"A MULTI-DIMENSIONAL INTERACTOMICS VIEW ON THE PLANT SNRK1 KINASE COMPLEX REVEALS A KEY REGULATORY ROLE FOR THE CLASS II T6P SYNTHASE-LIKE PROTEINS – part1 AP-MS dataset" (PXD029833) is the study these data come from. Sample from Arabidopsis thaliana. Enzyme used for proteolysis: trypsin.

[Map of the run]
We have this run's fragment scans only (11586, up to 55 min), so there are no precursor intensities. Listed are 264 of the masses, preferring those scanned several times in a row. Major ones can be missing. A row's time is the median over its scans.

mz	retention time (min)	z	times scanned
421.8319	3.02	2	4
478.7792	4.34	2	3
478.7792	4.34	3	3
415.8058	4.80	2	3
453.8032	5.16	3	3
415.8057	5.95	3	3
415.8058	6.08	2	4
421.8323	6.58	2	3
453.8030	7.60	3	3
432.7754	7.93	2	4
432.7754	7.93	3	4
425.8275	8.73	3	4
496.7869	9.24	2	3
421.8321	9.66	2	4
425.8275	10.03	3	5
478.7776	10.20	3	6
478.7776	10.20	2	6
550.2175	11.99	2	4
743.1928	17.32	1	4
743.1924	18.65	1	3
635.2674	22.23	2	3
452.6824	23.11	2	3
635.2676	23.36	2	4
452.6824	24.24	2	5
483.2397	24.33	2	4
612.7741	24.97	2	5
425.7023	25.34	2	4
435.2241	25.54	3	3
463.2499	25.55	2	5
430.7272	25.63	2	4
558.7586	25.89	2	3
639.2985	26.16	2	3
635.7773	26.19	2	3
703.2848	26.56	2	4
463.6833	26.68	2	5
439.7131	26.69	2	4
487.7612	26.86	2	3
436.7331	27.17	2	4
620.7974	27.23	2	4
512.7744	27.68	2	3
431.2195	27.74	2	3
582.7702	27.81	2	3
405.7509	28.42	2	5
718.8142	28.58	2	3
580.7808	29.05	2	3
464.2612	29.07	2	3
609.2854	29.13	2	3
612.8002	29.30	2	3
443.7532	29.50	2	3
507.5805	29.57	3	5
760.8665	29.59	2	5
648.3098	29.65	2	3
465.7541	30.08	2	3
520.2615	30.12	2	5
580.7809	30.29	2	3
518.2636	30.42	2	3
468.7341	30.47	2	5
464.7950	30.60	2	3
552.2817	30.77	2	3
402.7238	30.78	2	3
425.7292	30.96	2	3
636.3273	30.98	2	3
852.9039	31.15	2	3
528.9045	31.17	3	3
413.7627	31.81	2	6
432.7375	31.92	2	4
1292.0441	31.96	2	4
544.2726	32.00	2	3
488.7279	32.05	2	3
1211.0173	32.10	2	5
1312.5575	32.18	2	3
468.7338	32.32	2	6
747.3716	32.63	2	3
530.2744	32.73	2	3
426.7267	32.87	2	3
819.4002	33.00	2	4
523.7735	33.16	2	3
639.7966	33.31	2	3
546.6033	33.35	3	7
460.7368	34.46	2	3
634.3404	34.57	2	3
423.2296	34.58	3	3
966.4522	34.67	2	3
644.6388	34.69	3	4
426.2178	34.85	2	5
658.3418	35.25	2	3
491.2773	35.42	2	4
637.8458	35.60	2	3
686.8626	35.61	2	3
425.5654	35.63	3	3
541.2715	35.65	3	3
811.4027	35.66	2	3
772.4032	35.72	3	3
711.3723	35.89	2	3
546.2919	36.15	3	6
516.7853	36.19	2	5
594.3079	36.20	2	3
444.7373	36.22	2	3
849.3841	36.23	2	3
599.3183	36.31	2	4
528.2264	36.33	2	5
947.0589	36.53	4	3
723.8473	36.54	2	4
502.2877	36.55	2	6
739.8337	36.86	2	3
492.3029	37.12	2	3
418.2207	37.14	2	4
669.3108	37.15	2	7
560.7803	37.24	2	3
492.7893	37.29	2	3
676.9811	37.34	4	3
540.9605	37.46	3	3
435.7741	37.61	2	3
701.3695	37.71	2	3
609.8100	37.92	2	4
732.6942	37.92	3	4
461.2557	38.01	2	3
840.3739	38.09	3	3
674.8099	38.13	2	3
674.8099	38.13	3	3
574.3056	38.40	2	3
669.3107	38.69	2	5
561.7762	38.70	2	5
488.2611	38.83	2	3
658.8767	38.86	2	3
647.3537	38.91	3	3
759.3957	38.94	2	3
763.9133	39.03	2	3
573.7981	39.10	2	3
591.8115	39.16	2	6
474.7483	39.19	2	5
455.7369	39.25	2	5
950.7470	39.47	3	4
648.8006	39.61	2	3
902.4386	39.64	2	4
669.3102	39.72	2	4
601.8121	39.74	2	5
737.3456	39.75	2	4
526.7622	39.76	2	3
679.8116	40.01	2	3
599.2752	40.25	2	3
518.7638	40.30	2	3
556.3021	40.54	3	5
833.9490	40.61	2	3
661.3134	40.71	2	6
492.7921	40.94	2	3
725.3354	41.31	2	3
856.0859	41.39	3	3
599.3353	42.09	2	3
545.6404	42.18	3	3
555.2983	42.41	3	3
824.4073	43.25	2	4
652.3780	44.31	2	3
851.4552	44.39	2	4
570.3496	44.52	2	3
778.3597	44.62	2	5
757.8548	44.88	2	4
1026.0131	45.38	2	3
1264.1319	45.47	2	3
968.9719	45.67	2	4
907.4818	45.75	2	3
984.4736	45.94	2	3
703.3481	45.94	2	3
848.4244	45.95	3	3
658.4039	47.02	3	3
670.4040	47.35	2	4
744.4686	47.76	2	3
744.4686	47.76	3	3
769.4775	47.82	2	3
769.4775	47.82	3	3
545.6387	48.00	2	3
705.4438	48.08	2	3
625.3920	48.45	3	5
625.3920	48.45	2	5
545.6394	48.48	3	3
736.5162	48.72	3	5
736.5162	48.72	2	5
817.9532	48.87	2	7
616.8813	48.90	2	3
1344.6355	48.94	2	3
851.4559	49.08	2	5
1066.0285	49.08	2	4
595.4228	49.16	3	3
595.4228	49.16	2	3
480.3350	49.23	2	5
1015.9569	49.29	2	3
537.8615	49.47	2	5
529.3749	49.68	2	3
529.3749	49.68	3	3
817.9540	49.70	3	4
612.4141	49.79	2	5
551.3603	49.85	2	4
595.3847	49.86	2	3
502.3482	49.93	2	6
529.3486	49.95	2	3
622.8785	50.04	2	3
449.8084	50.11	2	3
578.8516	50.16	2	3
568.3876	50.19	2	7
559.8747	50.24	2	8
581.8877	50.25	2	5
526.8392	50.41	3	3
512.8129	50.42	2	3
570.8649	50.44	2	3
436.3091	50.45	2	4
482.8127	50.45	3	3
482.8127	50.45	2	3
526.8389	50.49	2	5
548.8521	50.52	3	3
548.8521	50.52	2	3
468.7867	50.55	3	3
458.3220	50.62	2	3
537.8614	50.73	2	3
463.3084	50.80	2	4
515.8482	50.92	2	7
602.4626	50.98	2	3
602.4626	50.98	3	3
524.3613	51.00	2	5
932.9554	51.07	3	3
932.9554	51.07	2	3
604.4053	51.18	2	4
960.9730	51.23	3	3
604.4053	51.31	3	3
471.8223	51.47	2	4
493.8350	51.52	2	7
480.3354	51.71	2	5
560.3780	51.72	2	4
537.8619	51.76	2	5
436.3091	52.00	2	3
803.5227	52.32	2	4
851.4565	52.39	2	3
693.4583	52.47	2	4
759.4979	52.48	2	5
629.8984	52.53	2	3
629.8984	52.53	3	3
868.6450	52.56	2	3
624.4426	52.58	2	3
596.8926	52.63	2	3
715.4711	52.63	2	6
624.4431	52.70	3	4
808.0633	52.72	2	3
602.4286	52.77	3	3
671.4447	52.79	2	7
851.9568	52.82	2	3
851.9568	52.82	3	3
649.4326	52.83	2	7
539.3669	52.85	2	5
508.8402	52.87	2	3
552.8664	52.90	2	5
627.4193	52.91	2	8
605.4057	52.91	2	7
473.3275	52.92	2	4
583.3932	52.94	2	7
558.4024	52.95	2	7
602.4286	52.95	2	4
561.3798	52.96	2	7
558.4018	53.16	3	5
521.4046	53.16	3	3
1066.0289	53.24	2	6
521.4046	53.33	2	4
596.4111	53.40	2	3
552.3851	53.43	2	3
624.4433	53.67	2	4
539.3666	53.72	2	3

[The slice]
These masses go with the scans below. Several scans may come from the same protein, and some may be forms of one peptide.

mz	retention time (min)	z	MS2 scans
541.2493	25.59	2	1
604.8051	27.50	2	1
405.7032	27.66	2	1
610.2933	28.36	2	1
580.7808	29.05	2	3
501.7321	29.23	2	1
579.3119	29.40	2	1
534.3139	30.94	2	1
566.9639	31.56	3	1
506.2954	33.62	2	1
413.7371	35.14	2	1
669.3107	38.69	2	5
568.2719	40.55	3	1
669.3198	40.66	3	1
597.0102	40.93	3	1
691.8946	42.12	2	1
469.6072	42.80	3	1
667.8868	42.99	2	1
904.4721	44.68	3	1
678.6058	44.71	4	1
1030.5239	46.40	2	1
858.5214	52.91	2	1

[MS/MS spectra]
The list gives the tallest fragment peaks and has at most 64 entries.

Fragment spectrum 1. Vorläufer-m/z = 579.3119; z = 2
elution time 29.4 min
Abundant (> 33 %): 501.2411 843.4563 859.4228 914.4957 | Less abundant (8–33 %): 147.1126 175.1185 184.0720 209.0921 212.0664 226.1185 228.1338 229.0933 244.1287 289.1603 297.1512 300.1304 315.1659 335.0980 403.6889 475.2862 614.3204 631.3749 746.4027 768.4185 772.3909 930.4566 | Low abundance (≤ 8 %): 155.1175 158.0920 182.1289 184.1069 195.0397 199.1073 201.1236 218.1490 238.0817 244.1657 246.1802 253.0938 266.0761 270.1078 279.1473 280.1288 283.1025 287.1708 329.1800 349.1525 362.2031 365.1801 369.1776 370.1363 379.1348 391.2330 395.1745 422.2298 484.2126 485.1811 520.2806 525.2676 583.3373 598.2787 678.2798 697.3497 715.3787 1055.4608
Fragment matches: 147.1126 = y1 | 246.1802 = y2 | 475.2862 = y4 | 631.3749 = y6 | 746.4027 = y7 | 843.4563 = y8 | 422.2298 = y8(2+) | 914.4957 = y9 | 244.1287 = b2 | 315.1659 = b3 | 226.1185 = b2-18 | 287.1708 = a3 | 201.1236 = int. VT | 228.1338 = int. QV | 270.1078 = int. PDG | 329.1800 = int. VTQ | 369.1776 = int. PDGV | 598.2787 = int. PDGVTQ
Rank 1: DKAPDGVTQVK (confidence 0.99)

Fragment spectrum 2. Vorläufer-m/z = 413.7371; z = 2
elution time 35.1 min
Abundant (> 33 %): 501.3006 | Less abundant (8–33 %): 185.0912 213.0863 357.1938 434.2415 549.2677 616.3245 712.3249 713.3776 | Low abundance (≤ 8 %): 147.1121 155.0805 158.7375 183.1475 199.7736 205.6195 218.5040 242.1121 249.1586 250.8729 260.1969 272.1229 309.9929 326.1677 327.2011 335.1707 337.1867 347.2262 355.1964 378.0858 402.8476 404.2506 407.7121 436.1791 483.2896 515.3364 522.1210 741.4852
Fragment matches: 147.1121 = y1 | 260.1969 = y2 | 347.2262 = y3 | 404.2506 = y4 | 501.3006 = y5 | 616.3245 = y6 | 713.3776 = y7 | 357.1938 = y7(2+) | 326.1677 = b3 | 483.2896 = y5-18 | 549.2677 = b6-18 | 183.1475 = a2 | 155.0805 = int. PG | 185.0912 = int. PD-28 | 213.0863 = int. PD | 242.1121 = int. PGS | 355.1964 = int. PGSL
Rank 1: IPDPGSLK (confidence 0.99)

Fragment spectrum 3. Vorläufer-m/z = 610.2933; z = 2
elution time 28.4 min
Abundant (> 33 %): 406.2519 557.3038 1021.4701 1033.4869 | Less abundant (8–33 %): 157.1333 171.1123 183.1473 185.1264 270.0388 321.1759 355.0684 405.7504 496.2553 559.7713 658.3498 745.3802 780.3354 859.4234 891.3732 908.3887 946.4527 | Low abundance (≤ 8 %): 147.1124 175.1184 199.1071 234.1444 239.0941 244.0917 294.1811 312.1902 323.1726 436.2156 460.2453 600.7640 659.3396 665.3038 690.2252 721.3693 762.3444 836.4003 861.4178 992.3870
Fragment matches: 147.1124 = y1 | 234.1444 = y2 | 321.1759 = y3 | 665.3038 = y6 | 780.3354 = y7 | 908.3887 = y8 | 1021.4701 = y9 | 559.7713 = y10(2+) | 199.1071 = b2 | 312.1902 = b3 | 891.3732 = y8-17 | 294.1811 = b3-18 | 171.1123 = a2
Rank 1: TPIQDQTDSSK (confidence 0.99)

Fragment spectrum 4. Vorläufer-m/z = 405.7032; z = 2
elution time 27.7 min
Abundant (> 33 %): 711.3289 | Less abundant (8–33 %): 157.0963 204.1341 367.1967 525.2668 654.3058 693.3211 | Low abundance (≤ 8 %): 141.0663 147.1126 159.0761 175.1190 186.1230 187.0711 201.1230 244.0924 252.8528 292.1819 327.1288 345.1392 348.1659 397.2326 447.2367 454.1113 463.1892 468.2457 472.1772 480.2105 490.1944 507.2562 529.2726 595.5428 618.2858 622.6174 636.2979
Fragment matches: 147.1126 = y1 | 204.1341 = y2 | 367.1967 = y3 | 468.2457 = y4 | 525.2668 = y5 | 654.3058 = y6 | 711.3289 = y7 | 157.0963 = b2 | 186.1230 = y2-18 | 507.2562 = y5-18 | 636.2979 = y6-18 | 693.3211 = y7-18 | 141.0663 = int. GT-18 | 159.0761 = int. GT | 187.0711 = int. GE | 244.0924 = int. GEG | 345.1392 = int. GEGT
Rank 1: VGEGTYGK (confidence 0.99)

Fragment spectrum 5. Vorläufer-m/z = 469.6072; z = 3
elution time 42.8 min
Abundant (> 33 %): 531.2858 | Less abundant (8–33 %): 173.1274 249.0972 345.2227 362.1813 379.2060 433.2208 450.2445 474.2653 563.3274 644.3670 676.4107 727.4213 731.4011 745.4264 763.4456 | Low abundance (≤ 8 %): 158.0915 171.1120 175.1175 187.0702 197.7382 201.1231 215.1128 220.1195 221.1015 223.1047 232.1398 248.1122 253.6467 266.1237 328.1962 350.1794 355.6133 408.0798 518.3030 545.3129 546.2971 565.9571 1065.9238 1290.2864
Fragment matches: 175.1175 = y1 | 232.1398 = y2 | 345.2227 = y3 | 474.2653 = y4 | 531.2858 = y5 | 644.3670 = y6 | 731.4011 = y7 | 266.1237 = b2 | 379.2060 = b3 | 450.2445 = b4 | 563.3274 = b5 | 676.4107 = b6 | 763.4456 = b7 | 158.0915 = y1-17 | 215.1128 = y2-17 | 328.1962 = y3-17 | 248.1122 = b2-18 | 249.0972 = b2-17 | 362.1813 = b3-17 | 433.2208 = b4-17 | 545.3129 = b5-18 | 546.2971 = b5-17 | 745.4264 = b7-18 | 171.1120 = int. LG | 173.1274 = int. LS-28 | 187.0702 = int. GE | 201.1231 = int. LS
Rank 1: QHLALLSLGEIGR (confidence 0.99)

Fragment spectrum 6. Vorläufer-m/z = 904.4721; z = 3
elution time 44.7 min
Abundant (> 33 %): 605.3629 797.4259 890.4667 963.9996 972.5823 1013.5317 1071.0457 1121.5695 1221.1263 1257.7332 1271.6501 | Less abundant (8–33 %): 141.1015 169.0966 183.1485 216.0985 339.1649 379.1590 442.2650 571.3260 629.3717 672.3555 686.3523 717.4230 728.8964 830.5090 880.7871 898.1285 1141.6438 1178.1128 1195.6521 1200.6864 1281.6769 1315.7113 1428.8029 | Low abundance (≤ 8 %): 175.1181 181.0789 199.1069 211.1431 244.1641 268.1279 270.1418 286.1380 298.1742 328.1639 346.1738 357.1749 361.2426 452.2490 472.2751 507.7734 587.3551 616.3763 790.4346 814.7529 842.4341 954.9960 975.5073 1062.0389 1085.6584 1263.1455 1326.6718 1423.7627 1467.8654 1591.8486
Fragment matches: 175.1181 = y1 | 1141.6438 = y10 | 571.3260 = y10(2+) | 672.3555 = y12(2+) | 728.8964 = y13(2+) | 797.4259 = y14(2+) | 890.4667 = y15(2+) | 963.9996 = y16(2+) | 1071.0457 = y18(2+) | 1121.5695 = y19(2+) | 1178.1128 = y20(2+) | 814.7529 = y21(3+) | 880.7871 = y23(3+) | 169.0966 = b2 | 270.1418 = b3 | 357.1749 = b4 | 1062.0389 = b19(2+) | 1326.6718 = y12-17 | 954.9960 = y16-18(2+) | 1263.1455 = y22-18(2+) | 339.1649 = b4-18 | 452.2490 = b5-18 | 141.1015 = a2 | 199.1069 = int. PT | 268.1279 = int. PTS-18 | 286.1380 = int. PTS
Rank 1: APTSLTDVFWHISDLSVRPVMPSR (confidence 0.99)

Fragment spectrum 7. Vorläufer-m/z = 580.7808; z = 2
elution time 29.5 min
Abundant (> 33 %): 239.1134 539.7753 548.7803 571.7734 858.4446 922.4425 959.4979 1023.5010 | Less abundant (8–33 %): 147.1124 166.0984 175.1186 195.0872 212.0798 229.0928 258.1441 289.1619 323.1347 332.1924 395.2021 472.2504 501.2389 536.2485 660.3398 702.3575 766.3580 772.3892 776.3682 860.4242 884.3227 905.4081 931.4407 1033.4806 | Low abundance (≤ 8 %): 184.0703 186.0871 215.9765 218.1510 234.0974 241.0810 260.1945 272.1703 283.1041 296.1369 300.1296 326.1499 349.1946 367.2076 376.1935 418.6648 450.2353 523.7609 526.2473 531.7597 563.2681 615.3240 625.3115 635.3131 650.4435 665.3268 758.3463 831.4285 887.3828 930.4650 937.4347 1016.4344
Fragment matches: 147.1124 = y1 | 332.1924 = y3 | 536.2485 = y5 | 635.3131 = y6 | 766.3580 = y7 | 922.4425 = y9 | 1023.5010 = y10 | 239.1134 = b2 | 296.1369 = b3 | 395.2021 = b4 | 526.2473 = b5 | 625.3115 = b6 | 258.1441 = y2-17 | 472.2504 = y5-64 | 702.3575 = y7-64 | 858.4446 = y9-64 | 959.4979 = y10-64 | 367.2076 = a4 | 548.7803 = precursor-64(2+) | 571.7734 = precursor-18(2+)
Rank 1: HTGVMVGM[Oxidation]GQK (confidence 0.99)

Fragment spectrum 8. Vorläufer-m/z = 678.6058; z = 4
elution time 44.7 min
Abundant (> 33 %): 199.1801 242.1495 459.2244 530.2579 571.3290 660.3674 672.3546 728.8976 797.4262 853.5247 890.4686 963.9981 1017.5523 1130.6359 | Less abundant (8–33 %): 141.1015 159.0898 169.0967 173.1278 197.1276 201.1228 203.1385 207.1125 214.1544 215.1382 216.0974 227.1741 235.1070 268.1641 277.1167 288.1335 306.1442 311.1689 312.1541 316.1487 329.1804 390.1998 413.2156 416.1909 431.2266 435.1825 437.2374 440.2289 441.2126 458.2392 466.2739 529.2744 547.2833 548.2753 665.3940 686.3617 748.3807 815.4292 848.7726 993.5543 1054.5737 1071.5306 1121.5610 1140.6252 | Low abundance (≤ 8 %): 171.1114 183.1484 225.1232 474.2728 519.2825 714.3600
Same neutral mass as scan 6, at another charge and at about the same time. Shared peaks include scan 6's b2, y10(2+), y12(2+), y13(2+), y14(2+), y15(2+), y16(2+) and y19(2+).
Fragment matches: 686.3617 = y6 | 571.3290 = y10(2+) | 672.3546 = y12(2+) | 728.8976 = y13(2+) | 797.4262 = y14(2+) | 890.4686 = y15(2+) | 963.9981 = y16(2+) | 714.3600 = y18(3+) | 1121.5610 = y19(2+) | 169.0967 = b2 | 141.1015 = a2 | 242.1495 = a3 | 316.1487 = int. TDV | 159.0898 = Imm-W
Rank 1: APTSLTDVFWHISDLSVRPVMPSR (confidence 0.90)

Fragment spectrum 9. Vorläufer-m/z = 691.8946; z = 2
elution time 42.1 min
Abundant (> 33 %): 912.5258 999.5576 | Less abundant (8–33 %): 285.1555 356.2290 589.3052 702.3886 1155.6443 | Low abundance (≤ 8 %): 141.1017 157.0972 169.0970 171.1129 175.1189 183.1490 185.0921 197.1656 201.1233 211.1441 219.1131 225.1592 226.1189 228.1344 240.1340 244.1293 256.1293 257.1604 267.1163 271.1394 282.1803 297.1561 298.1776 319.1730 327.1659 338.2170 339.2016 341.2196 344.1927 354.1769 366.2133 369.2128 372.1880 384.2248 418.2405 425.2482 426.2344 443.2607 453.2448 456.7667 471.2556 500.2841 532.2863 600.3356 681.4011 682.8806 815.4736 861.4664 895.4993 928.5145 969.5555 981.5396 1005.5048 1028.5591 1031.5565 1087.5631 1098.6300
Fragment matches: 175.1189 = y1 | 319.1730 = y3 | 418.2405 = y4 | 532.2863 = y5 | 589.3052 = y6 | 702.3886 = y7 | 815.4736 = y8 | 912.5258 = y9 | 456.7667 = y9(2+) | 999.5576 = y10 | 500.2841 = y10(2+) | 1098.6300 = y11 | 1155.6443 = y12 | 228.1344 = b3 | 285.1555 = b4 | 384.2248 = b5 | 471.2556 = b6 | 895.4993 = y9-17 | 981.5396 = y10-18 | 366.2133 = b5-18 | 453.2448 = b6-18 | 257.1604 = a4 | 356.2290 = a5 | 443.2607 = a6 | 682.8806 = precursor-18(2+) | 157.0972 = int. GV | 171.1129 = int. GL | 183.1490 = int. PI-28 | 185.0921 = int. SP | 211.1441 = int. PI | 226.1189 = int. GVS-18 | 244.1293 = int. GVS | 271.1394 = int. GNV | 298.1776 = int. SPI
Rank 1: GGLGVSPILGNVGSR (confidence 0.90)

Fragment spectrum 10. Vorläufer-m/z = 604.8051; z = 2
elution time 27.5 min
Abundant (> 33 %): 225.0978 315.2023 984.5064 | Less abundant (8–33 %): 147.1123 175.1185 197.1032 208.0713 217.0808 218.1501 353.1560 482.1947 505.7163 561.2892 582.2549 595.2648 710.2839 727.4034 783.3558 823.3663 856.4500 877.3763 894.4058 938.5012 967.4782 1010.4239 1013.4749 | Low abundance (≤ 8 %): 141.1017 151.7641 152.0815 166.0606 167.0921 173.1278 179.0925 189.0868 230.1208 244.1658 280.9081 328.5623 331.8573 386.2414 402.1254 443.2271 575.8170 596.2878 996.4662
Fragment matches: 147.1123 = y1 | 218.1501 = y2 | 315.2023 = y3 | 386.2414 = y4 | 727.4034 = y8 | 856.4500 = y9 | 984.5064 = y10 | 561.2892 = y11(2+) | 225.0978 = b2 | 353.1560 = b3 | 482.1947 = b4 | 710.2839 = b7 | 823.3663 = b8 | 894.4058 = b9 | 967.4782 = y10-17 | 877.3763 = b9-17 | 197.1032 = a2 | 596.2878 = precursor-17(2+)
Rank 1: SHQEGGNLAPAK (confidence 0.99)

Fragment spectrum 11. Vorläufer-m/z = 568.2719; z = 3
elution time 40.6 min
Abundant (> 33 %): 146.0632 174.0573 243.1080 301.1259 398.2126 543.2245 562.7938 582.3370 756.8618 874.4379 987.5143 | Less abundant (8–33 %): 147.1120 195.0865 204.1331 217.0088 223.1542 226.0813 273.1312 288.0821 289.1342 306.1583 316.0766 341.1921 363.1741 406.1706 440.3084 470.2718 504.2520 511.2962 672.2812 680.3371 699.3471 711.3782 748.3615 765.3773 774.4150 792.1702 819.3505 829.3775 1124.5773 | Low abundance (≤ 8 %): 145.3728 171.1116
Fragment matches: 147.1120 = y1 | 204.1331 = y2 | 341.1921 = y3 | 398.2126 = y4 | 511.2962 = y5 | 582.3370 = y6 | 711.3782 = y7 | 874.4379 = y8 | 987.5143 = y9 | 1124.5773 = y10 | 562.7938 = y10(2+) | 765.3773 = y13(2+) | 174.0573 = b1 | 699.3471 = y12-18(2+) | 756.8618 = y13-17(2+) | 146.0632 = a1 | 171.1116 = int. IG | 195.0865 = int. GH | 243.1080 = int. NQ | 273.1312 = int. YH-28 | 301.1259 = int. YH | 406.1706 = int. NQY | 543.2245 = int. NQYH
Rank 1: [Acetyl]-MNQYHIYEAIGHGK (confidence 0.99)

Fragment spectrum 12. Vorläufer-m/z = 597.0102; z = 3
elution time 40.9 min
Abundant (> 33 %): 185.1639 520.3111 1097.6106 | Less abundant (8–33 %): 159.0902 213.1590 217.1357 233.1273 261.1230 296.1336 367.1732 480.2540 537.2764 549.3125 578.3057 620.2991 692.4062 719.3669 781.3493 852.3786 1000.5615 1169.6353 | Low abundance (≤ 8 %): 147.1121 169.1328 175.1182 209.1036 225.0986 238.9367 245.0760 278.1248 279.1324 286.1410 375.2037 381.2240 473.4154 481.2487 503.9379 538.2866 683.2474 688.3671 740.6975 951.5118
Fragment matches: 147.1121 = y1 | 520.3111 = y4 | 1000.5615 = y8 | 1097.6106 = y9 | 549.3125 = y9(2+) | 213.1590 = b2 | 692.4062 = b7 | 185.1639 = a2 | 209.1036 = int. HA | 225.0986 = int. SH | 233.1273 = int. PY-28 | 261.1230 = int. PY | 278.1248 = int. ASH-18 | 296.1336 = int. ASH | 367.1732 = int. ASHA | 578.3057 = int. PPVFH
Rank 1: LVLASHAPPVFHPYIK (confidence 0.85); alternatively anything else (confidence 0.15)

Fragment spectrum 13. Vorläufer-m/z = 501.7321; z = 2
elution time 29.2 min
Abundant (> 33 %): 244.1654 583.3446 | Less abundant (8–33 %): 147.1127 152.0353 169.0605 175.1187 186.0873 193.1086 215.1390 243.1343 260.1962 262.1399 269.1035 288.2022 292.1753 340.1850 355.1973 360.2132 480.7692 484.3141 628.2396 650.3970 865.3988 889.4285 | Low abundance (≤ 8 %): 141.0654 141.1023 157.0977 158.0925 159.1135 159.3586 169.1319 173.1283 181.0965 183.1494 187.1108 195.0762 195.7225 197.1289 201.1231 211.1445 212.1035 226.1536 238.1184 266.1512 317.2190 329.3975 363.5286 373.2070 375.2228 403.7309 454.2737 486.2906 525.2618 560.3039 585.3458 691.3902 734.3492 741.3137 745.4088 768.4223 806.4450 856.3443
Fragment matches: 147.1127 = y1 | 262.1399 = y2 | 375.2228 = y3 | 734.3492 = y6 | 865.3988 = y7 | 269.1035 = b2 | 628.2396 = b5 | 741.3137 = b6 | 856.3443 = b7
Rank 1: HMETELDK (confidence 0.98)

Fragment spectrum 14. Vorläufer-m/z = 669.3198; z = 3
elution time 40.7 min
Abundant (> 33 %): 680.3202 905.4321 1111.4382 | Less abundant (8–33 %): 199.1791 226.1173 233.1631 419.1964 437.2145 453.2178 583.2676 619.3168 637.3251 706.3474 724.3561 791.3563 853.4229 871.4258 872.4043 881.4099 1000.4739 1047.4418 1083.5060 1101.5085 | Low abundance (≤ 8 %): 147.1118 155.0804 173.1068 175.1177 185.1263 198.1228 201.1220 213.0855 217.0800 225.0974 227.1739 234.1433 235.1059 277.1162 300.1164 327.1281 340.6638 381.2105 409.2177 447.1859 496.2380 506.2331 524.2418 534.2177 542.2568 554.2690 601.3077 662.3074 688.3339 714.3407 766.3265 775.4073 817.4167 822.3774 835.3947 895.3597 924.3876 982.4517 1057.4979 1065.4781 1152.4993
Fragment matches: 147.1118 = y1 | 234.1433 = y2 | 381.2105 = y3 | 496.2380 = y4 | 583.2676 = y5 | 680.3202 = y6 | 340.6638 = y6(2+) | 905.4321 = y8 | 453.2178 = y8(2+) | 437.2145 = b4 | 524.2418 = b5 | 637.3251 = b6 | 724.3561 = b7 | 871.4258 = b8 | 1000.4739 = b9 | 1101.5085 = b10 | 662.3074 = y6-18 | 791.3563 = y7-17 | 419.1964 = b4-18 | 506.2331 = b5-18 | 619.3168 = b6-18 | 706.3474 = b7-18 | 853.4229 = b8-18 | 982.4517 = b9-18 | 1083.5060 = b10-18 | 542.2568 = b10-18(2+) | 409.2177 = a4 | 198.1228 = int. PQ-28 | 201.1220 = int. SL | 225.0974 = int. HS | 226.1173 = int. PQ | 235.1059 = int. SF | 277.1162 = int. FE | 300.1164 = int. PSD | 447.1859 = int. PSDF | 534.2177 = int. PSDFS
Rank 1: EAVHSLSFETPQPSDFSK (confidence 0.99)

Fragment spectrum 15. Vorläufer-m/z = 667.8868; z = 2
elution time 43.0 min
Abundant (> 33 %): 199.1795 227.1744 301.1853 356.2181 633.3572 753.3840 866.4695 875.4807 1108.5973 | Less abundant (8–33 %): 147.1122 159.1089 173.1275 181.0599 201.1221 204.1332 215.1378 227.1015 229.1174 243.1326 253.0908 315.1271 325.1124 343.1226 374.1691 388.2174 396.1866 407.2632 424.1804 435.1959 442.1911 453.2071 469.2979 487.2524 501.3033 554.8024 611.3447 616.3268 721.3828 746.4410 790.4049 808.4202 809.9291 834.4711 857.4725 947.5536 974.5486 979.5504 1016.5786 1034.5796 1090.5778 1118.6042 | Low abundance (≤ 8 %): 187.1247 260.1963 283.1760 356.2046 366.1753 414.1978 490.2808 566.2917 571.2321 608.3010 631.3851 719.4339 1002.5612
Fragment matches: 147.1122 = y1 | 204.1332 = y2 | 301.1853 = y3 | 388.2174 = y4 | 501.3033 = y5 | 616.3268 = y6 | 753.3840 = y7 | 866.4695 = y8 | 979.5504 = y9 | 490.2808 = y9(2+) | 1108.5973 = y10 | 554.8024 = y10(2+) | 611.3447 = y11(2+) | 227.1744 = b2 | 356.2181 = b3 | 469.2979 = b4 | 719.4339 = b6 | 834.4711 = b7 | 947.5536 = b8 | 1034.5796 = b9 | 283.1760 = y3-18 | 1090.5778 = y10-18 | 1016.5786 = b9-18 | 199.1795 = a2 | 173.1275 = int. LS-28 | 201.1221 = int. LS | 215.1378 = int. LE-28 | 229.1174 = int. DL | 243.1326 = int. LE | 253.0908 = int. HD | 366.1753 = int. LHD | 453.2071 = int. HDLS
Rank 1: LLELLHDLSPGK (confidence 0.99)

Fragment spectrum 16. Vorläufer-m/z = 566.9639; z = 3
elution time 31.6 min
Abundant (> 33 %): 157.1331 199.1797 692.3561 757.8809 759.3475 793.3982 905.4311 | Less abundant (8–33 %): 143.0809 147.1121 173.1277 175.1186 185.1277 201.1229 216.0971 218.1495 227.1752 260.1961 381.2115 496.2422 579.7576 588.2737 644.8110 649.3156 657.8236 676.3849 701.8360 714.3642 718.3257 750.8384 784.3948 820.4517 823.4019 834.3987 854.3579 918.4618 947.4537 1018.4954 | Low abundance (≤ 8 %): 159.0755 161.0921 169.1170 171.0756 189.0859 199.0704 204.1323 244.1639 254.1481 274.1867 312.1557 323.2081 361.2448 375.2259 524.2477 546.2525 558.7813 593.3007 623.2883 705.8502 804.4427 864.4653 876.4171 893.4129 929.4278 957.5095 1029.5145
Fragment matches: 147.1121 = y1 | 218.1495 = y2 | 381.2115 = y3 | 496.2422 = y4 | 692.3561 = y6 | 820.4517 = y7 | 957.5095 = y8 | 593.3007 = y10(2+) | 657.8236 = y11(2+) | 714.3642 = y12(2+) | 757.8809 = y13(2+) | 793.3982 = y14(2+) | 185.1277 = b2 | 201.1229 = y2-17 | 649.3156 = y11-17(2+) | 705.8502 = y12-17(2+) | 784.3948 = y14-18(2+) | 254.1481 = b3-18 | 157.1331 = a2 | 244.1639 = a3 | 159.0755 = int. AS | 312.1557 = int. PVD | 546.2525 = int. PVDYA
Rank 1: IASIENNHKPVDYAK (confidence 0.99)

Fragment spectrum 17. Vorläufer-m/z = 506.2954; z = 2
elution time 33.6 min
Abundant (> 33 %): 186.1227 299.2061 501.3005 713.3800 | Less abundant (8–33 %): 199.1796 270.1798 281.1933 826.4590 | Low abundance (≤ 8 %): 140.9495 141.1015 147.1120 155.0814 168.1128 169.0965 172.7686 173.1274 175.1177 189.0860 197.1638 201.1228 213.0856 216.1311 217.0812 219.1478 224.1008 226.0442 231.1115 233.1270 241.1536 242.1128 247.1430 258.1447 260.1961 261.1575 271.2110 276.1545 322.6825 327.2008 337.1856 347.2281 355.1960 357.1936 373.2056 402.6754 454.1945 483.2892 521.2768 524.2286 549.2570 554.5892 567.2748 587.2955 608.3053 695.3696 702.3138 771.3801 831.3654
Against scan 2, this peptide measures about 185.12 Da heavier. The peaks in common include scan 2's y1, y2, y3, y5, y7 and y7(2+).
Fragment matches: 147.1120 = y1 | 260.1961 = y2 | 347.2281 = y3 | 501.3005 = y5 | 713.3800 = y7 | 357.1936 = y7(2+) | 826.4590 = y8 | 186.1227 = b2 | 299.2061 = b3 | 483.2892 = y5-18 | 695.3696 = y7-18 | 168.1128 = b2-18 | 169.0965 = b2-17 | 281.1933 = b3-18 | 247.1430 = b5-18(2+) | 271.2110 = a3 | 155.0814 = int. PG | 173.1274 = int. SL-28 | 201.1228 = int. SL | 213.0856 = int. PD | 224.1008 = int. PGS-18 | 242.1128 = int. PGS | 258.1447 = int. GSL | 355.1960 = int. PGSL | 454.1945 = int. PDPGS | 567.2748 = int. PDPGSL
Rank 1: GKIPDPGSLK (confidence 0.99)

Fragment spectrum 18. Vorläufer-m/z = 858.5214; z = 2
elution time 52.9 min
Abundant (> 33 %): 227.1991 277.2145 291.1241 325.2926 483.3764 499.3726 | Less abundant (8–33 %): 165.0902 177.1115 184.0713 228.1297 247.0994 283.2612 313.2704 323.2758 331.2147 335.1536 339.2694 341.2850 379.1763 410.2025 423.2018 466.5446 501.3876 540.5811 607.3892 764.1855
Fragment matches: -
Rank 1: no peptide assigned

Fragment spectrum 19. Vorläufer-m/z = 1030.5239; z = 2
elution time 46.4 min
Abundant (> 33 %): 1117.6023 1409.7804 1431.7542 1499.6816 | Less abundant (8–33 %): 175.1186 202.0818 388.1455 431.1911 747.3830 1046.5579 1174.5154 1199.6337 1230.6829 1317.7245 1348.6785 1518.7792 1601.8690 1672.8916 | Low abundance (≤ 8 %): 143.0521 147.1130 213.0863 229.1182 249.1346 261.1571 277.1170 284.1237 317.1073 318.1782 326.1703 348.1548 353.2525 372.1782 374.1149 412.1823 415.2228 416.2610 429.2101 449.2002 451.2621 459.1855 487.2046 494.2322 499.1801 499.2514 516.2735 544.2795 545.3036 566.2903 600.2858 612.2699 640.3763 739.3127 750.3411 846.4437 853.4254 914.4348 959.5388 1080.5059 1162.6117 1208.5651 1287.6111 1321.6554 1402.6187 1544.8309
Fragment matches: 175.1186 = y1 | 416.2610 = y3 | 545.3036 = y4 | 747.3830 = y6 | 846.4437 = y7 | 959.5388 = y8 | 1046.5579 = y9 | 1117.6023 = y10 | 1230.6829 = y11 | 1317.7245 = y12 | 1431.7542 = y13 | 1544.8309 = y14 | 1601.8690 = y15 | 1672.8916 = y16 | 202.0818 = b2 | 317.1073 = b3 | 388.1455 = b4 | 459.1855 = b5 | 499.1801 = b6-17 | 612.2699 = b7-17 | 431.1911 = a5
Rank 1: NSDAAGLNSIASLVAMELQR (confidence 0.99)
Looks chimeric with: FEATLPDIMESFNDLYR, 2+, precursor 1030.99. Ions: 277.1170 = b2 | 348.1548 = b3 | 449.2002 = b4 | 451.2621 = y3 | 566.2903 = y4 | 914.4348 = y7 | 1174.5154 = y9 | 1402.6187 = y11 | 1499.6816 = y12

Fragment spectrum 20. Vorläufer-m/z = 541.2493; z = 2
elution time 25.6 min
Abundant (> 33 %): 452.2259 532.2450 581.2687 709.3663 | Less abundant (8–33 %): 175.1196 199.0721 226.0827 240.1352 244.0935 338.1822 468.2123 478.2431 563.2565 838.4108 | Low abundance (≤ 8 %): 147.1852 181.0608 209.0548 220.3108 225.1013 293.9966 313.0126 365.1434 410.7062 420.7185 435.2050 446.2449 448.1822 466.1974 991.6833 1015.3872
Fragment matches: 175.1196 = y1 | 338.1822 = y2 | 452.2259 = y3 | 581.2687 = y4 | 709.3663 = y5 | 838.4108 = y6 | 244.0935 = b2 | 435.2050 = y3-17 | 563.2565 = y4-18 | 410.7062 = y6-18(2+) | 468.2123 = y7-17(2+) | 226.0827 = b2-18 | 532.2450 = precursor-18(2+)
Rank 1: ENEKENYR (confidence 0.99)

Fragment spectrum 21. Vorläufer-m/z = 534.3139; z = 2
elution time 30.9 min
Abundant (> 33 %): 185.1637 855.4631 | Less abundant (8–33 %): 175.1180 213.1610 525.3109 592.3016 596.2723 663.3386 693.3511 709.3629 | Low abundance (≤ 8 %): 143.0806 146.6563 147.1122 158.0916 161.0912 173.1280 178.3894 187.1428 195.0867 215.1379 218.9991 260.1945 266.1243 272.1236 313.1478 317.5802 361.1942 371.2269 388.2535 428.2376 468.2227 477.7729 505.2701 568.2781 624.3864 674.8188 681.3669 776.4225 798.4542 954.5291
Fragment matches: 147.1122 = y1 | 260.1945 = y2 | 388.2535 = y3 | 525.3109 = y4 | 624.3864 = y5 | 798.4542 = y7 | 855.4631 = y8 | 428.2376 = y8(2+) | 954.5291 = y9 | 477.7729 = y9(2+) | 213.1610 = b2 | 371.2269 = y3-17 | 185.1637 = a2 | 266.1243 = int. HQ
Rank 1: LVGSSVHQLK (confidence 0.99)

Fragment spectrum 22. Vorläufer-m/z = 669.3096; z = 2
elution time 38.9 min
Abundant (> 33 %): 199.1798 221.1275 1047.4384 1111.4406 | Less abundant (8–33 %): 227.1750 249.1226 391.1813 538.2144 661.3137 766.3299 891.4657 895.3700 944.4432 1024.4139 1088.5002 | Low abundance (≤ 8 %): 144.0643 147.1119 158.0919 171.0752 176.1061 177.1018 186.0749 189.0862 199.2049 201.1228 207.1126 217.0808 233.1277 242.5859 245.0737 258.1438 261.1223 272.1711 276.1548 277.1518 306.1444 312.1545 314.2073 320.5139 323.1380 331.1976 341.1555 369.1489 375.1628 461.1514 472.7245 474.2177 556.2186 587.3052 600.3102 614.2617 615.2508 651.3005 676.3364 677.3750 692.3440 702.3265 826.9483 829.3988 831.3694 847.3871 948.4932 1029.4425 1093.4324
Fragment matches: 147.1119 = y1 | 331.1976 = y3 | 661.3137 = y6 | 847.3871 = y7 | 944.4432 = y8 | 472.7245 = y8(2+) | 1088.5002 = y10 | 249.1226 = b2 | 306.1444 = b3 | 375.1628 = b4-18 | 221.1275 = a2
Rank 1: TFGSPWSNEPSK selected as M+1 (confidence 0.90)

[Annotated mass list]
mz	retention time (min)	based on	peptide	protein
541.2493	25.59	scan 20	ENEKENYR	RUK
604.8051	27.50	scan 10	SHQEGGNLAPAK	MAG5
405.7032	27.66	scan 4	VGEGTYGK	CDKB1-1 (or a close relative)
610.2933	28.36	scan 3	TPIQDQTDSSK	MAG5
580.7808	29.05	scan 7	HTGVMVGM[Oxidation]GQK	ACT7 (or a close relative)
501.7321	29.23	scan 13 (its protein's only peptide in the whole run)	HMETELDK	At1g22970/F19G10_8 (O23126) (rests on one peptide)
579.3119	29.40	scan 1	DKAPDGVTQVK	MAG5
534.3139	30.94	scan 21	LVGSSVHQLK	AHP3
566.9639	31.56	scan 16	IASIENNHKPVDYAK	Eukaryotic translation initiation factor 5B (A0A7G2E3E1)
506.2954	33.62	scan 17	GKIPDPGSLK	LEA14
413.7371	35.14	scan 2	IPDPGSLK	LEA14
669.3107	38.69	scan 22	TFGSPWSNEPSK selected as M+1	NOT2/NOT3/NOT5 C-terminal domain-containing protein (A0A654EIE3)
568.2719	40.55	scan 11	[Acetyl]-MNQYHIYEAIGHGK	RUK
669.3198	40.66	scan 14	EAVHSLSFETPQPSDFSK	RUK
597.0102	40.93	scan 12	LVLASHAPPVFHPYIK	CAND1
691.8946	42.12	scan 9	GGLGVSPILGNVGSR	NOT2/NOT3/NOT5 C-terminal domain-containing protein (A0A654EIE3)
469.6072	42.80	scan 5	QHLALLSLGEIGR	CAND1
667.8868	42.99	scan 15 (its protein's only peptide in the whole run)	LLELLHDLSPGK	hypothetical protein (A0A178UE06) (rests on one peptide)
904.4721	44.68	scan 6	APTSLTDVFWHISDLSVRPVMPSR	RUK
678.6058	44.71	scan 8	APTSLTDVFWHISDLSVRPVMPSR	RUK
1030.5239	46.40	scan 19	NSDAAGLNSIASLVAMELQR	RUK
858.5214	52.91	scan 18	not assigned	-

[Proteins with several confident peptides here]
- Scans 1, 3 and 10: 3 peptides of Protein transport protein SEC16A homolog (MAG5, Q9FGK9). These scans cover residues 941-952 and 1037-1058 of its 1350 residues.
- Scans 2 and 17: 2 peptides of Probable desiccation-related protein LEA14 (LEA14, O03983). These scans cover residues 74-83 of its 151 residues.
- Scans 5 and 12: 2 peptides of Cullin-associated NEDD8-dissociated protein 1 (CAND1, Q8L5Y6). These scans cover residues 496-511 and 832-844 of its 1219 residues.
- Scans 6, 8, 11, 14, 19 and 20: 5 peptides of Serine/threonine-protein kinase RUNKEL (RUK, F4JY37). These scans cover residues 1-14, 369-376, 503-526, 531-548 and 1344-1363 of its 1366 residues.
- Scans 9 and 22: 2 peptides of NOT2/NOT3/NOT5 C-terminal domain-containing protein (AN1_LOCUS836, A0A654EIE3). These scans cover residues 139-153 and 504-515 of its 635 residues.